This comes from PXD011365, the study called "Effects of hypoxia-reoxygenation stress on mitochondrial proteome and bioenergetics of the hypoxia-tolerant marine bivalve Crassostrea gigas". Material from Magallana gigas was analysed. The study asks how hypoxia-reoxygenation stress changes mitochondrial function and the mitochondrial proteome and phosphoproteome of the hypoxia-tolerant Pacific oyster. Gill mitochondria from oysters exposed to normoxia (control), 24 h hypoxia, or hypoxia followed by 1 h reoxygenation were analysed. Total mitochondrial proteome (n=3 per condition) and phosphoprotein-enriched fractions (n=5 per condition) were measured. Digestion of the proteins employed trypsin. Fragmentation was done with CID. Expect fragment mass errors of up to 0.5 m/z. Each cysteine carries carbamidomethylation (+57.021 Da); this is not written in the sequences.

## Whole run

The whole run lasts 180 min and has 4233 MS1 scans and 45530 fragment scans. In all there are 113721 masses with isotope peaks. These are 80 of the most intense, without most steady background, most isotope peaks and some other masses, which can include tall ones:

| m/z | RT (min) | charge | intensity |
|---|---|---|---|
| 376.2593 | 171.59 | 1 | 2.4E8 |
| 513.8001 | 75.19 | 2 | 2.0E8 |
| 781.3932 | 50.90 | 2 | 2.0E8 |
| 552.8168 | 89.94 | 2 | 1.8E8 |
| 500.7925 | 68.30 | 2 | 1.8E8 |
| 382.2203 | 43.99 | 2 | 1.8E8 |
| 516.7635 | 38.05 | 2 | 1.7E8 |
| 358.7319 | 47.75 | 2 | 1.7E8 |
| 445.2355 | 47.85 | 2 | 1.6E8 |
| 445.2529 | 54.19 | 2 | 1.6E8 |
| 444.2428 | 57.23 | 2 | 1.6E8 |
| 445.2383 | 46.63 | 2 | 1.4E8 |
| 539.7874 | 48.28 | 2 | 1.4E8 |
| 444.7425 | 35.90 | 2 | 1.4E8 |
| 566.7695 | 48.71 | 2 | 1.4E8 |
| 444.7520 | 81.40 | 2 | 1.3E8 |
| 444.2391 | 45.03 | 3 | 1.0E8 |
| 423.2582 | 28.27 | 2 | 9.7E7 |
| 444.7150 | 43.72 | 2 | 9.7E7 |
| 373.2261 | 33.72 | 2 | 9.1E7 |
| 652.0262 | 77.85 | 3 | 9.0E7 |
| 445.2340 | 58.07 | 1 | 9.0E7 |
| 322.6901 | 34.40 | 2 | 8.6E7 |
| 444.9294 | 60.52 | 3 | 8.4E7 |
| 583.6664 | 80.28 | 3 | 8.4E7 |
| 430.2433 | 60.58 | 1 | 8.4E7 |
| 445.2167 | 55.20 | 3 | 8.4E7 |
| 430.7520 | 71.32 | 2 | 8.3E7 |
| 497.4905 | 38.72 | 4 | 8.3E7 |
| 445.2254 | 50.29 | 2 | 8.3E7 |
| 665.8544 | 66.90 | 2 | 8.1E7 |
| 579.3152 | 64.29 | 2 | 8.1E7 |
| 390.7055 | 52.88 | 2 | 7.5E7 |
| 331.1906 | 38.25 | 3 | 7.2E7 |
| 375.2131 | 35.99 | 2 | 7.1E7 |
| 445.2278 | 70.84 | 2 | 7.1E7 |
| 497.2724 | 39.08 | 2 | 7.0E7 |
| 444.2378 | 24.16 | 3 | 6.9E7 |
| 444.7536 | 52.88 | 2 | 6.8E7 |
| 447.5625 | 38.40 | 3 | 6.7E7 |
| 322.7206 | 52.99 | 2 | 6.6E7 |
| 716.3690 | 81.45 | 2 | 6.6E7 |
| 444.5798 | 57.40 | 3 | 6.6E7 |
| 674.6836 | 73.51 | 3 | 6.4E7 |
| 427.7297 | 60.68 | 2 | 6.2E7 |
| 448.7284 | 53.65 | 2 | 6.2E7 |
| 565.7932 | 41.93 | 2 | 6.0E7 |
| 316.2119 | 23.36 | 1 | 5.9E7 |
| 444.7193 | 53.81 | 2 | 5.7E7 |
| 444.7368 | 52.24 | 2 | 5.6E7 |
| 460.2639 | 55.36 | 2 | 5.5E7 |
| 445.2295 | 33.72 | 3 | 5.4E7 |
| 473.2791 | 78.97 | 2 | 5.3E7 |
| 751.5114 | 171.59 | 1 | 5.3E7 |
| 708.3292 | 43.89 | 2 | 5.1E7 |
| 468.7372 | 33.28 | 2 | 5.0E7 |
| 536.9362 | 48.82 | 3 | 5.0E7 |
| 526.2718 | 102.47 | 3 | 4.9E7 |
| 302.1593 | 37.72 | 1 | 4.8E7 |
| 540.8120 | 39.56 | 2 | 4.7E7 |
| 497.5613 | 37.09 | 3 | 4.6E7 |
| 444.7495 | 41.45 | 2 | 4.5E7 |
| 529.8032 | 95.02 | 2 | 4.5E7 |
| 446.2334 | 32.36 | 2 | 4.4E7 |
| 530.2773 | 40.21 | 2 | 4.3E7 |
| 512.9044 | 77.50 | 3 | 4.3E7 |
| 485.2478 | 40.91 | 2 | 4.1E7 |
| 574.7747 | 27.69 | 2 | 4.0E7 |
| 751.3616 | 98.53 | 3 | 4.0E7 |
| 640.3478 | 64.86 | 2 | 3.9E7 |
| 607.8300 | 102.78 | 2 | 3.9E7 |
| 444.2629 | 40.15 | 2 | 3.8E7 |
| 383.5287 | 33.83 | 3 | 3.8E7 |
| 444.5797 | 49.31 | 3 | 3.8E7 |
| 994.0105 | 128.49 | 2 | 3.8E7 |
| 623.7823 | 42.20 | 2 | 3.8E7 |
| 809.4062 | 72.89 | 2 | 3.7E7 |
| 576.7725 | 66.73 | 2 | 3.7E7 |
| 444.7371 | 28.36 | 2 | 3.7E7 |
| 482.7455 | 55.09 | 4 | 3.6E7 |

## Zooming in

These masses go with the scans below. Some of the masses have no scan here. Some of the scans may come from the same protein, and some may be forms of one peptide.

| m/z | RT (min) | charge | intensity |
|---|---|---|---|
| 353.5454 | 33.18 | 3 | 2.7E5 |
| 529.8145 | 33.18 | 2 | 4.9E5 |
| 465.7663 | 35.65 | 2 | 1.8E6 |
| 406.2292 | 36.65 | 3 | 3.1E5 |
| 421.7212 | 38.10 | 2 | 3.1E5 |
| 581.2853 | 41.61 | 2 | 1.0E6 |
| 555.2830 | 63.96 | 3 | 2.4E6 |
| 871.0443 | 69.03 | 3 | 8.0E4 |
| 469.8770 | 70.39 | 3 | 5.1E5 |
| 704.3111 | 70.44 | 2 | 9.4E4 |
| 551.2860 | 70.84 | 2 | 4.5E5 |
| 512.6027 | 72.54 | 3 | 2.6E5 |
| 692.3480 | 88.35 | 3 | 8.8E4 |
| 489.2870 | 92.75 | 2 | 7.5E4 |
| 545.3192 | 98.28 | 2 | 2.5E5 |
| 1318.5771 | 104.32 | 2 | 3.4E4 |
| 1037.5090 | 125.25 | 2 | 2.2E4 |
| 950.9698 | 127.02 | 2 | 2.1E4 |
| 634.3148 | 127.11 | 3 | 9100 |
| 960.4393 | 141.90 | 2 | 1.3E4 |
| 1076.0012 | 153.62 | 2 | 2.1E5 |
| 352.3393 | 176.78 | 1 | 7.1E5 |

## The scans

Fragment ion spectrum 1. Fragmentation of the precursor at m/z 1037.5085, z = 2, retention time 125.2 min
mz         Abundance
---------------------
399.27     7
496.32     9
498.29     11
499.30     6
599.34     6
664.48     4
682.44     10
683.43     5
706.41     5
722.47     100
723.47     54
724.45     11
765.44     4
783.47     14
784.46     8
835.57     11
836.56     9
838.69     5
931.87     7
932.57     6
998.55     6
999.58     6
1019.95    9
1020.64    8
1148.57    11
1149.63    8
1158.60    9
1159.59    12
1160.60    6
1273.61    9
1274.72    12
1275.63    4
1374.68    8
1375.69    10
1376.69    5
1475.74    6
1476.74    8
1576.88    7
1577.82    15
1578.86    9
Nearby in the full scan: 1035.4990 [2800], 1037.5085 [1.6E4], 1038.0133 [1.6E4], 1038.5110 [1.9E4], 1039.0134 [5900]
Peak annotations: 496.32 y4, 722.47 y6 +PE, 835.57 y7 +I, 998.55 y8 +Y, 1158.60 y9 +C, 1273.61 y10 +D, 1374.68 y11 +T, 1475.74 y12 +T, 1576.88 y13 +T, 838.69 y14²⁺ +V, 399.27 b3 +[Acetyl]-AVW, 498.29 b4 +V, 599.34 b5 +T, 682.44 b6-H2O, 783.47 b7-H2O, 683.43 b6-H2O isotope, 723.47 y6 isotope
Sequence: [Acetyl]-AVWVTTTDCYIPEHAIR (0.99)
Protein: DM9-containing protein 3 (DM9CP-3, K1QUG6, Magallana gigas)

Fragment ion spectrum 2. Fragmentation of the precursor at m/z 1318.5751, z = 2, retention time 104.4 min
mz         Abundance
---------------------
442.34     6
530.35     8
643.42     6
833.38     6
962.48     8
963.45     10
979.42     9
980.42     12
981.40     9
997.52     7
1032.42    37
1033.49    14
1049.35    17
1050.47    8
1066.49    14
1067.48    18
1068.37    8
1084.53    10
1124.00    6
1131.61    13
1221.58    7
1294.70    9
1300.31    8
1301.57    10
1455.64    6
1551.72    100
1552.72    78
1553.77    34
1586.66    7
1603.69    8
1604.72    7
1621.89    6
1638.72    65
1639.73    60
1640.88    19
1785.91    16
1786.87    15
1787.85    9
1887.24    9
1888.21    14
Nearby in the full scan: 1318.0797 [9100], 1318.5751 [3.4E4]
Peak annotations: 530.35 y5, 643.42 y6 +I, 1032.42 y9 +CND, 1131.61 y10 +V, 1294.70 y11 +Y, 1551.72 y13 +PC, 1638.72 y14 +S, 1785.91 y15 +F, 997.52 b9, 1084.53 b10 +S, 1603.69 b14, 442.34 y4-NH3, 1621.89 y14-NH3, 833.38 b8-NH3, 979.42 b9-H2O, 980.42 b9-NH3, 1066.49 b10-H2O, 1067.48 b10-NH3, 1586.66 b14-NH3, 981.40 b9-NH3 isotope, 1033.49 y9 isotope, 1068.37 b10-NH3 isotope, 1552.72 y13 isotope, 1604.72 b14 isotope, 1639.73 y14 isotope, 1786.87 y15 isotope
Sequence: GFGQMNNTFSPCYVCNDIAQPSK isolated at M+1 (0.90)
Protein: Uncharacterized protein (A0A8W8I448, Magallana gigas)

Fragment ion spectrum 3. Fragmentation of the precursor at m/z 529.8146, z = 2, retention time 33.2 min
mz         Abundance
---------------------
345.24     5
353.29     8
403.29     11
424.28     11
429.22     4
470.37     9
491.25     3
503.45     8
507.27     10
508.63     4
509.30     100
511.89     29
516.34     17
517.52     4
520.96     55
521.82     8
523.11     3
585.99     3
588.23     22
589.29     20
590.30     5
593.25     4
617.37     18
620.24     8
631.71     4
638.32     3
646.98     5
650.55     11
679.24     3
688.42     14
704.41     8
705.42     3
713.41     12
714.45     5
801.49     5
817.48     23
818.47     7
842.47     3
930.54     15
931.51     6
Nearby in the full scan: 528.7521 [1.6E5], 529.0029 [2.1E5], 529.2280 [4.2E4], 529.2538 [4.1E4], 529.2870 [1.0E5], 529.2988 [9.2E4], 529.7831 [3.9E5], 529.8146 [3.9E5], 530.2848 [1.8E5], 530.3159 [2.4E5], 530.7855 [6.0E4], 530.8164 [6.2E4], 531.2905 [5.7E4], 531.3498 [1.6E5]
Peak annotations: 704.41 y6, 817.48 y7 +I, 930.54 y8 +I, 470.37 b4, 520.96 precursor-H2O²⁺, 705.42 y6 isotope, 818.47 y7 isotope, 931.51 y8 isotope
Sequence: KIIDSLQNK (0.95)
Protein: IRS-type PTB domain-containing protein (A0A8W8JPL8, Magallana gigas)

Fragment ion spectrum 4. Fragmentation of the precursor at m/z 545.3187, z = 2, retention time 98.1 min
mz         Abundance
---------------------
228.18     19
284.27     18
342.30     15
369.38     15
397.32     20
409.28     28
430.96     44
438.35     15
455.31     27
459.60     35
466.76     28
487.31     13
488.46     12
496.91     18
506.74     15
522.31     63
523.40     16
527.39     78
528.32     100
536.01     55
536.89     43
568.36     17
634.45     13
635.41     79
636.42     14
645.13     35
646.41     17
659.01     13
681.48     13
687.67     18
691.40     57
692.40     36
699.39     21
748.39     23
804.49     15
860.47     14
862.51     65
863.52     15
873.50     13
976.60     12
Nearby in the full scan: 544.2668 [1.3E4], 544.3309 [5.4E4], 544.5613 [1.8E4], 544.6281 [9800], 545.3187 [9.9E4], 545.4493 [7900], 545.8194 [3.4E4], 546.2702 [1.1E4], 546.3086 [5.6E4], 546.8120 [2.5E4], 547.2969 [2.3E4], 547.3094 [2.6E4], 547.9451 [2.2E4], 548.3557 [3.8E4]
Peak annotations: 409.28 y3 +FDK, 522.31 y4 +L, 635.41 y5 +I, 748.39 y6 +L, 862.51 y7 +N, 976.60 y8 +N, 228.18 b2 +LN, 342.30 b3 +N, 455.31 b4 +L, 568.36 b5 +I, 681.48 b6 +L, 438.35 b4-NH3, 536.01 precursor-H2O²⁺, 523.40 y4 isotope, 636.42 y5 isotope, 863.52 y7 isotope
Sequence: LNNLILFDK (0.99)
Protein: 40S ribosomal protein S25 (Q70MT3, Magallana gigas)

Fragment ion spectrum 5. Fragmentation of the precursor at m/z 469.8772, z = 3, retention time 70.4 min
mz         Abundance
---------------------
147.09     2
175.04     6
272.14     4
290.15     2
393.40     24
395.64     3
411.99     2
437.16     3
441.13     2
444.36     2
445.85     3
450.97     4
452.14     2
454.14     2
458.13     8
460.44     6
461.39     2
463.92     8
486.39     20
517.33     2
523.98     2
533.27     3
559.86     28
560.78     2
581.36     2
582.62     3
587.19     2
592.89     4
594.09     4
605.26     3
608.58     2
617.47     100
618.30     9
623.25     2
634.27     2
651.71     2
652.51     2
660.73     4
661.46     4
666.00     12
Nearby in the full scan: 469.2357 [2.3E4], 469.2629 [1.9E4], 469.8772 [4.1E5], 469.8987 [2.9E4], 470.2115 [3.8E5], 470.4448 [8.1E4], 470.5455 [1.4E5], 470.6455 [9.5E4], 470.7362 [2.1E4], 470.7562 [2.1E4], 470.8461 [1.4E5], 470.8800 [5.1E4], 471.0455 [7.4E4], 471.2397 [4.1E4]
Peak annotations: 393.40 y6²⁺, 450.97 y7²⁺ +D, 486.39 y8²⁺ +A, 660.73 y11²⁺ +SDF, 437.16 b4, 623.25 b6 +AD, 147.09 a2, 559.86 y9²⁺ or b10²⁺, 617.47 y10²⁺ or b11²⁺
Sequence: SSDFADYGFKDR (0.99)
Protein: NADH dehydrogenase [ubiquinone] 1 beta subcomplex subunit 6 (A0A8W8IF94, Magallana gigas)

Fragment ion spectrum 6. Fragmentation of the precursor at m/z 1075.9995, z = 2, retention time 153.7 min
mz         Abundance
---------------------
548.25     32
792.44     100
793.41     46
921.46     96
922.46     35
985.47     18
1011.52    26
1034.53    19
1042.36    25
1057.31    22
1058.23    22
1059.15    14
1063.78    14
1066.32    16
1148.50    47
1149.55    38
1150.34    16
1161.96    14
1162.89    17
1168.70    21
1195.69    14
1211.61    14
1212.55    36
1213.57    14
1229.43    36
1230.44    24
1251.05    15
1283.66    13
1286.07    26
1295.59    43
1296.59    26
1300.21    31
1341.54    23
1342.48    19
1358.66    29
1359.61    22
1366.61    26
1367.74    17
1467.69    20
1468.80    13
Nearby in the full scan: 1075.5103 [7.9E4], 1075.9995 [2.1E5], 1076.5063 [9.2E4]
Peak annotations: 548.25 y4, 792.44 y6 +PF, 921.46 y7 +E, 1034.53 y8 +I, 1148.50 y9 +N, 1295.59 y10 +F, 1366.61 y11 +A, 1467.69 y12 +T, 985.47 b9-H2O, 1212.55 b11-H2O, 1341.54 b12-H2O, 793.41 y6 isotope, 922.46 y7 isotope, 1149.55 y9 isotope, 1213.57 b11-H2O isotope, 1296.59 y10 isotope, 1367.74 y11 isotope, 1468.80 y12 isotope
Sequence: NN[Deamidated]GSYFTAFNIEPFPFER (0.60); else N[Deamidated]NGSYFTAFNIEPFPFER (0.20); else NNGSYFTAFNIEPFPFER isolated at M+1 (0.05)
A deamidated peptide is hard to tell from a heavier isotope of the unmodified one.
Protein: NADH dehydrogenase [ubiquinone] 1 beta subcomplex subunit 6 (A0A8W8IF94, Magallana gigas)

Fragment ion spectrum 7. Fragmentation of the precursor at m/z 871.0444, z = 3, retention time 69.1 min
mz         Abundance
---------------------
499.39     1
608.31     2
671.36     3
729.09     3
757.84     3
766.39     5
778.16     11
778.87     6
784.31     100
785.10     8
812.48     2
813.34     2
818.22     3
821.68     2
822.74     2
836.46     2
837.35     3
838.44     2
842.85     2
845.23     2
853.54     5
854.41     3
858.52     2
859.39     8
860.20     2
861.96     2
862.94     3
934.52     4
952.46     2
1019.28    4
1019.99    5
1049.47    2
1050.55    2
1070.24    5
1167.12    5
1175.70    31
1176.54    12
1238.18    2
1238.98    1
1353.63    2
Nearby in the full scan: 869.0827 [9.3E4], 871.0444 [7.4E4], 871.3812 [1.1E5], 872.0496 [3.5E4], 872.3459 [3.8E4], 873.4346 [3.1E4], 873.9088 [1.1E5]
Peak annotations: 837.35 y7, 1070.24 y19²⁺, 1175.70 y21²⁺ +PN, 784.31 y21³⁺, 778.16 y21-H2O³⁺, 838.44 y7 isotope
Sequence: FNPNTGLNERN[Deamidated]GTDQDASALCCR (0.65); else FNPNTGLN[Deamidated]ERNGTDQDASALCCR (0.25)
Localization is not certain.
Protein: Caspase-7 (CGI_10023427, K1QSW8, Magallana gigas)

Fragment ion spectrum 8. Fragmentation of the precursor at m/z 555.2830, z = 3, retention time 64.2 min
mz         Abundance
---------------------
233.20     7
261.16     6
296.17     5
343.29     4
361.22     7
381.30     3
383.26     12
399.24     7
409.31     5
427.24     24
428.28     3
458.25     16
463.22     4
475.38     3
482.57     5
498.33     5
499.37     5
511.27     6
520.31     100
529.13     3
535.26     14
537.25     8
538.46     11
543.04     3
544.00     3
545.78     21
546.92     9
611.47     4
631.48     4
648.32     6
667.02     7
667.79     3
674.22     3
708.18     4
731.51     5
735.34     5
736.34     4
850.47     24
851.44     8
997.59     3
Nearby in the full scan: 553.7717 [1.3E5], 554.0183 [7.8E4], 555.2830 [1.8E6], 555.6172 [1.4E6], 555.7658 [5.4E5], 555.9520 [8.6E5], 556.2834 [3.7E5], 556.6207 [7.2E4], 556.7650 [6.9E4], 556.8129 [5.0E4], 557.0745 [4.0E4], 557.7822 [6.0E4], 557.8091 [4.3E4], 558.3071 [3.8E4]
Peak annotations: none
Sequence: unknown

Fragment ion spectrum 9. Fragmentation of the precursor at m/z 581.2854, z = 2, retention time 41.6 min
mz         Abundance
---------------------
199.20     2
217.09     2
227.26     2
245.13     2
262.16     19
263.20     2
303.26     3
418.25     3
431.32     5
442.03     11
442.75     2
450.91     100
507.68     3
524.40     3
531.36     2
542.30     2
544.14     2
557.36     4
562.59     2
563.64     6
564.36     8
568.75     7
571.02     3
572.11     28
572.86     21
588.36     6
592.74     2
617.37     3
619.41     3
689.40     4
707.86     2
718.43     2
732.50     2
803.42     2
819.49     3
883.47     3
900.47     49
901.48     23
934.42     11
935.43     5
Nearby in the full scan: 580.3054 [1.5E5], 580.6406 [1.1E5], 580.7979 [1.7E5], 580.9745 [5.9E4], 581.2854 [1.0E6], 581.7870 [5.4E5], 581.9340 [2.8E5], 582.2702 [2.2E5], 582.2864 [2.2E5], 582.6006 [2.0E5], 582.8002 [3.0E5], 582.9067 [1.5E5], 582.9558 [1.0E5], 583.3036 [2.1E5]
Peak annotations: 418.25 y3 +NER, 531.36 y4 +L, 588.36 y5 +G, 689.40 y6 +T, 803.42 y7 +N, 900.47 y8 +P, 450.91 y8²⁺, 262.16 b2 +FN, 883.47 y8-NH3, 442.03 y8-H2O²⁺, 245.13 b2-NH3, 557.36 b5-NH3, 572.11 precursor-H2O²⁺, 901.48 y8 isotope
Sequence: FNPNTGLNER (0.99)
Protein: Caspase-7 (CGI_10023427, K1QSW8, Magallana gigas)

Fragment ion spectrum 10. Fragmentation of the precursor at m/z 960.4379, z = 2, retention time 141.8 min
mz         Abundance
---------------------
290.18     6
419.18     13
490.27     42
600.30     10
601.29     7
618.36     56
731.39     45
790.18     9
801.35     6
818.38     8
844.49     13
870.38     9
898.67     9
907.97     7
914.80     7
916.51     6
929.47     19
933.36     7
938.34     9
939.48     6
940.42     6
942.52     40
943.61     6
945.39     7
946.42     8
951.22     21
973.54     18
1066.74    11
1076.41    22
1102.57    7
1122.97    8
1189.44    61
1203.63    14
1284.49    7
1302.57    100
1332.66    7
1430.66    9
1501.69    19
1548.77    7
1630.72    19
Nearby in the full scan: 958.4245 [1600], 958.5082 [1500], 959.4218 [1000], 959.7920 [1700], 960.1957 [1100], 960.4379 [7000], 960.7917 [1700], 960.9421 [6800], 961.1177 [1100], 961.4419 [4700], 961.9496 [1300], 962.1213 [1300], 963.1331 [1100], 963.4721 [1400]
Peak annotations: 290.18 y2 +DR, 419.18 y3 +E, 490.27 y4 +A, 618.36 y5 +Q, 731.39 y6 +L, 844.49 y7 +L, 973.54 y8 +E, 1102.57 y9 +E, 1203.63 y10 +T, 1332.66 y11 +E, 1548.77 y13 +SE, 818.38 b7, 1076.41 b9 +EE, 1189.44 b10 +L, 1302.57 b11 +L, 1430.66 b12 +Q, 1501.69 b13 +A, 1630.72 b14 +E, 600.30 y5-H2O, 801.35 b7-NH3, 929.47 b8-H2O, 1284.49 b11-H2O, 951.22 precursor-H2O²⁺
Sequence: [Acetyl]-SEISEETEELLQAEDR (0.99)
Protein: IRS-type PTB domain-containing protein (A0A8W8JPL8, Magallana gigas)

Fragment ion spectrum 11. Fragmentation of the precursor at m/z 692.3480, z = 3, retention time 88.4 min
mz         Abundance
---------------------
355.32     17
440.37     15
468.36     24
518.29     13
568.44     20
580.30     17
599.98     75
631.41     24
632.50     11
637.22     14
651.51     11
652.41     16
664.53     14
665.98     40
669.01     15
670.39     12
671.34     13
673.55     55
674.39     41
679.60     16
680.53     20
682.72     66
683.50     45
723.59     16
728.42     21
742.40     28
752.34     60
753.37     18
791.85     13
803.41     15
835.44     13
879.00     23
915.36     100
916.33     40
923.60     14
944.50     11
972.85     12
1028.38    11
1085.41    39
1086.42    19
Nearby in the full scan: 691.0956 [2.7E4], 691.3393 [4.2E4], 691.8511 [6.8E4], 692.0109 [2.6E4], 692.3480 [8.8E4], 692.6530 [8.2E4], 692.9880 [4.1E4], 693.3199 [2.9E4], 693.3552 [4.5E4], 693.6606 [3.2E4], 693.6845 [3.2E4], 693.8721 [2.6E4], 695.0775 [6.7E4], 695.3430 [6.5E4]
Peak annotations: none
Sequence: no confident match

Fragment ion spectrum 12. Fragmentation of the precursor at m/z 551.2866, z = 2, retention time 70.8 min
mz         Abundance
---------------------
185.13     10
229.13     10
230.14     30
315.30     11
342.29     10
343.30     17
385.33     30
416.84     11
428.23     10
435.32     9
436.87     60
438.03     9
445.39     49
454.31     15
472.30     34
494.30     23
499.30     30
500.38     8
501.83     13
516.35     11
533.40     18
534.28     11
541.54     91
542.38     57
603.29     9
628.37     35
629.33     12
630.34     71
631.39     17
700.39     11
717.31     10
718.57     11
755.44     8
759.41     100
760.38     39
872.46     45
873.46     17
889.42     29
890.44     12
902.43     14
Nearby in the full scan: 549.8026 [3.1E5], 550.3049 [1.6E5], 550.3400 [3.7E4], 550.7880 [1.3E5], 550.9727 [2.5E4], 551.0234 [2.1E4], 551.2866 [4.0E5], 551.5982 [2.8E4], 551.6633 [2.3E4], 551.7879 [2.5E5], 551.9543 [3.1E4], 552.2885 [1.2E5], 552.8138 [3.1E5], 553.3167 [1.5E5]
Peak annotations: 385.33 y3 +PLR, 499.30 y4 +N, 630.34 y5 +M, 759.41 y6 +E, 872.46 y7 +L, 436.87 y7²⁺, 230.14 b3 +TGA, 343.30 b4 +L, 472.30 b5 +E, 603.29 b6 +M, 717.31 b7 +N, 454.31 b5-H2O, 700.39 b7-NH3, 315.30 a4, 500.38 y4 isotope, 631.39 y5 isotope, 760.38 y6 isotope, 873.46 y7 isotope
Sequence: TGALEMNPLR (0.90)
Protein: UTP--glucose-1-phosphate uridylyltransferase (A0A8W8ICT5, Magallana gigas)

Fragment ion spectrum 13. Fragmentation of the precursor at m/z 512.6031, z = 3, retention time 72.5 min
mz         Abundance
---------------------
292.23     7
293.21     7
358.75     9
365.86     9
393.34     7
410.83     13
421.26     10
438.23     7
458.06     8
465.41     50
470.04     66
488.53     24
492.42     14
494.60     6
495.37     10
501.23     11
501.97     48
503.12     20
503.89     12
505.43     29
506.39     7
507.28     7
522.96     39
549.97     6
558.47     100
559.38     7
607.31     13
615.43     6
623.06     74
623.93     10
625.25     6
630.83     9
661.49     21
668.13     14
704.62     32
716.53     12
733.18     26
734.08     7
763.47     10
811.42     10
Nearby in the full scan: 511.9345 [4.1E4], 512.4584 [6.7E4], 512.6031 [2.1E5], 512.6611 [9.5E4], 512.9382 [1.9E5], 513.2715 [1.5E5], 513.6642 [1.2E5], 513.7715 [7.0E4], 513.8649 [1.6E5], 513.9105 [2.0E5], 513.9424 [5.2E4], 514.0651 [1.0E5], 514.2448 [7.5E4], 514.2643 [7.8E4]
Peak annotations: 716.53 y6, 465.41 y8²⁺ +GR, 522.96 y9²⁺ +D, 558.47 y10²⁺ +A, 623.06 y11²⁺ +E, 704.62 y12²⁺ +Y, 470.04 y12³⁺, 733.18 y13²⁺ +G, 292.23 b3 +AGY, 421.26 b4 +E, 492.42 b5 +A, 607.31 b6 +D, 410.83 b8²⁺ +GR, 393.34 a4
Sequence: AGYEADGRPLFIAR (0.99)
Protein: DM9-containing protein 3 (DM9CP-3, K1QUG6, Magallana gigas)

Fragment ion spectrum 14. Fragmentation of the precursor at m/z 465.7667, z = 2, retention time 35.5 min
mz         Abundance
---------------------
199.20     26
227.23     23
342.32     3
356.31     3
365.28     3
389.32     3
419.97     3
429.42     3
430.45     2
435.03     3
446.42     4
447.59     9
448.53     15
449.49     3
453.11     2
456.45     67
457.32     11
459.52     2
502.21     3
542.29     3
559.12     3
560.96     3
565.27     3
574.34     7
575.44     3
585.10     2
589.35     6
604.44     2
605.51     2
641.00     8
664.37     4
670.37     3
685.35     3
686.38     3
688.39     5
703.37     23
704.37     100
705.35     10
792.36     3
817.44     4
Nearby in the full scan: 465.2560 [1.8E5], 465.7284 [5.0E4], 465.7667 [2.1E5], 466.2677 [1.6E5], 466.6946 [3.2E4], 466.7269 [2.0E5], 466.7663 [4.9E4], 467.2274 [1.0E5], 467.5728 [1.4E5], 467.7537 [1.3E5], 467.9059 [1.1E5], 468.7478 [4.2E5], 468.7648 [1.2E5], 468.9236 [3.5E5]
Compared with scan 3, this peptide measures about 128.10 Da lighter. The peaks in common include scan 3's y6 and y7. Shifted by that mass: scan 3's b4 to 342.32 (b3 here).
Peak annotations: 389.32 y3 +QNK, 589.35 y5 +SL, 704.37 y6 +D, 817.44 y7 +I, 227.23 b2 +II, 342.32 b3 +D, 542.29 b5 +SL, 670.37 b6 +Q, 199.20 a2, 456.45 precursor-H2O²⁺, 705.35 y6 isotope
Sequence: IIDSLQNK (0.99)
Protein: IRS-type PTB domain-containing protein (A0A8W8JPL8, Magallana gigas)

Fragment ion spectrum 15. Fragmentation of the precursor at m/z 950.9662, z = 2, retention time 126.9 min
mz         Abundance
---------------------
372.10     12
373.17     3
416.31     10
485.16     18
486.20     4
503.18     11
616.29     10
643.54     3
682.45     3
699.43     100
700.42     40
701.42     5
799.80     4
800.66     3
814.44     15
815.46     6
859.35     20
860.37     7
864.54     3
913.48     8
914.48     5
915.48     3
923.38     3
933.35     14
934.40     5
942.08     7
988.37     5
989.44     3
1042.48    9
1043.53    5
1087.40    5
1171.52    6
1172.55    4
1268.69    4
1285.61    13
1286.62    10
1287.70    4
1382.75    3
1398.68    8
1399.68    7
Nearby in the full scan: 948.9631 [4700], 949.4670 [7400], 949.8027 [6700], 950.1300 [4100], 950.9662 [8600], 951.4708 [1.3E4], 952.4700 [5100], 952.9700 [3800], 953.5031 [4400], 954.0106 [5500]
Peak annotations: 416.31 y3 +LKR, 699.43 y6 +PAD, 814.44 y7 +D, 913.48 y8 +V, 1042.48 y9 +E, 1171.52 y10 +E, 1285.61 y11 +N, 1398.68 y12 +L, 864.54 y15²⁺ +ESI, 503.18 b4, 616.29 b5 +L, 859.35 b7 +NE, 988.37 b8 +E, 1087.40 b9 +V, 682.45 y6-NH3, 1268.69 y11-NH3, 372.10 b3-H2O, 485.16 b4-H2O, 942.08 precursor-H2O²⁺, 373.17 b3-H2O isotope, 700.42 y6 isotope, 815.46 y7 isotope, 860.37 b7 isotope, 914.48 y8 isotope, 989.44 b8 isotope, 1043.53 y9 isotope, 1172.55 y10 isotope, 1286.62 y11 isotope, 1399.68 y12 isotope
Sequence: [Acetyl]-MESILNEEVDPADLKR (0.99)
Protein: Mitochondrial fission 1 protein (A0A8W8IZE2, Magallana gigas)

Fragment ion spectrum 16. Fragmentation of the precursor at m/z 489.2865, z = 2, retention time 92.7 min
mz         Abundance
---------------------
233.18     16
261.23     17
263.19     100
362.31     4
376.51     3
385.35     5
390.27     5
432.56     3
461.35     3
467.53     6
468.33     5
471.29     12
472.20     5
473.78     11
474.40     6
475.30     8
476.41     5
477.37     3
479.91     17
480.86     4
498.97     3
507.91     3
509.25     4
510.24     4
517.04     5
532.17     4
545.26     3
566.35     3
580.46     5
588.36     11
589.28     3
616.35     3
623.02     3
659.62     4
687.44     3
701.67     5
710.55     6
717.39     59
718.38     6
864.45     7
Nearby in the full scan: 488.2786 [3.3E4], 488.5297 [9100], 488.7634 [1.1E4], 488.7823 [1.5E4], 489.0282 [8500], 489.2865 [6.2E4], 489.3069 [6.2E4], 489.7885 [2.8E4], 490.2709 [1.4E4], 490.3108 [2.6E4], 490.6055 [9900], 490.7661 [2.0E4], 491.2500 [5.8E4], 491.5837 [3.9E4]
Peak annotations: 588.36 y6, 717.39 y7 +E, 864.45 y8 +F, 261.23 b2 +IF, 390.27 b3 +E, 616.35 b5 +IL, 687.44 b6 +A, 233.18 a2, 589.28 y6 isotope, 718.38 y7 isotope
Sequence: IFEILAGSK (0.99)
Protein: Uncharacterized protein (A0A8W8LTA4, Magallana gigas)

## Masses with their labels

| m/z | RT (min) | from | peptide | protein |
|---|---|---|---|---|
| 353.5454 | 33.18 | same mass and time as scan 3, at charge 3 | KIIDSLQNK | IRS-type PTB domain-containing protein (A0A8W8JPL8) |
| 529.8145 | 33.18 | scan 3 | KIIDSLQNK | IRS-type PTB domain-containing protein (A0A8W8JPL8) |
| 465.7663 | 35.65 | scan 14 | IIDSLQNK | IRS-type PTB domain-containing protein (A0A8W8JPL8) |
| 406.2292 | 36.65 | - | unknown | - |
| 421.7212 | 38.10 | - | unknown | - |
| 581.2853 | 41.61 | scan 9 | FNPNTGLNER | Caspase-7 (K1QSW8) |
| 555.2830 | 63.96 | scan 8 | unknown | - |
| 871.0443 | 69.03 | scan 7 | FNPNTGLNERN[Deamidated]GTDQDASALCCR (site uncertain) | Caspase-7 (K1QSW8) |
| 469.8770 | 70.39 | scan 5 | SSDFADYGFKDR | NADH dehydrogenase [ubiquinone] 1 beta subcomplex subunit 6 (A0A8W8IF94) |
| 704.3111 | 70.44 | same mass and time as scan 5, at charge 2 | SSDFADYGFKDR | NADH dehydrogenase [ubiquinone] 1 beta subcomplex subunit 6 (A0A8W8IF94) |
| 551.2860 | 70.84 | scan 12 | TGALEMNPLR | UTP--glucose-1-phosphate uridylyltransferase (A0A8W8ICT5) |
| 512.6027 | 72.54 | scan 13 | AGYEADGRPLFIAR | DM9CP-3 |
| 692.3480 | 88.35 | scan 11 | unknown | - |
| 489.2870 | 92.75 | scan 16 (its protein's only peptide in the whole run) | IFEILAGSK | Uncharacterized protein (A0A8W8LTA4) (rests on one peptide) |
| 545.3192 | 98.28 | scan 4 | LNNLILFDK | 40S ribosomal protein S25 (Q70MT3) |
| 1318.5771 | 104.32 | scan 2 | GFGQMNNTFSPCYVCNDIAQPSK isolated at M+1 | Uncharacterized protein (A0A8W8I448) |
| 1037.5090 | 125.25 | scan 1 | [Acetyl]-AVWVTTTDCYIPEHAIR | DM9CP-3 |
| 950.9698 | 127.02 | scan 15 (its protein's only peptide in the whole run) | [Acetyl]-MESILNEEVDPADLKR | Mitochondrial fission 1 protein (A0A8W8IZE2) (rests on one peptide) |
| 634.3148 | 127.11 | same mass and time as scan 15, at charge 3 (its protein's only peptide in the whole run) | [Acetyl]-MESILNEEVDPADLKR | Mitochondrial fission 1 protein (A0A8W8IZE2) (rests on one peptide) |
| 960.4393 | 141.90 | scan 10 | [Acetyl]-SEISEETEELLQAEDR | IRS-type PTB domain-containing protein (A0A8W8JPL8) |
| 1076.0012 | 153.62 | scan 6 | NN[Deamidated]GSYFTAFNIEPFPFER (uncertain) | NADH dehydrogenase [ubiquinone] 1 beta subcomplex subunit 6 (A0A8W8IF94) |
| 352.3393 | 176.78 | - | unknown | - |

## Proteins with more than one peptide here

- Scans 1 and 13: 2 peptides of DM9-containing protein 3 (DM9CP-3, K1QUG6, Magallana gigas). These scans cover residues 2-32 of its 145 residues.
- Scans 3, 10 and 14: 3 peptides of IRS-type PTB domain-containing protein (A0A8W8JPL8, Magallana gigas). These scans cover residues 17-32 and 224-232 of its 250 residues.
- Scans 5 and 6: 2 peptides of NADH dehydrogenase [ubiquinone] 1 beta subcomplex subunit 6 (A0A8W8IF94, Magallana gigas). These scans cover residues 44-61 and 186-197 of its 204 residues.
- Scans 7 and 9: 2 peptides of Caspase-7 (CGI_10023427, K1QSW8, Magallana gigas). These scans cover residues 77-99 of its 307 residues.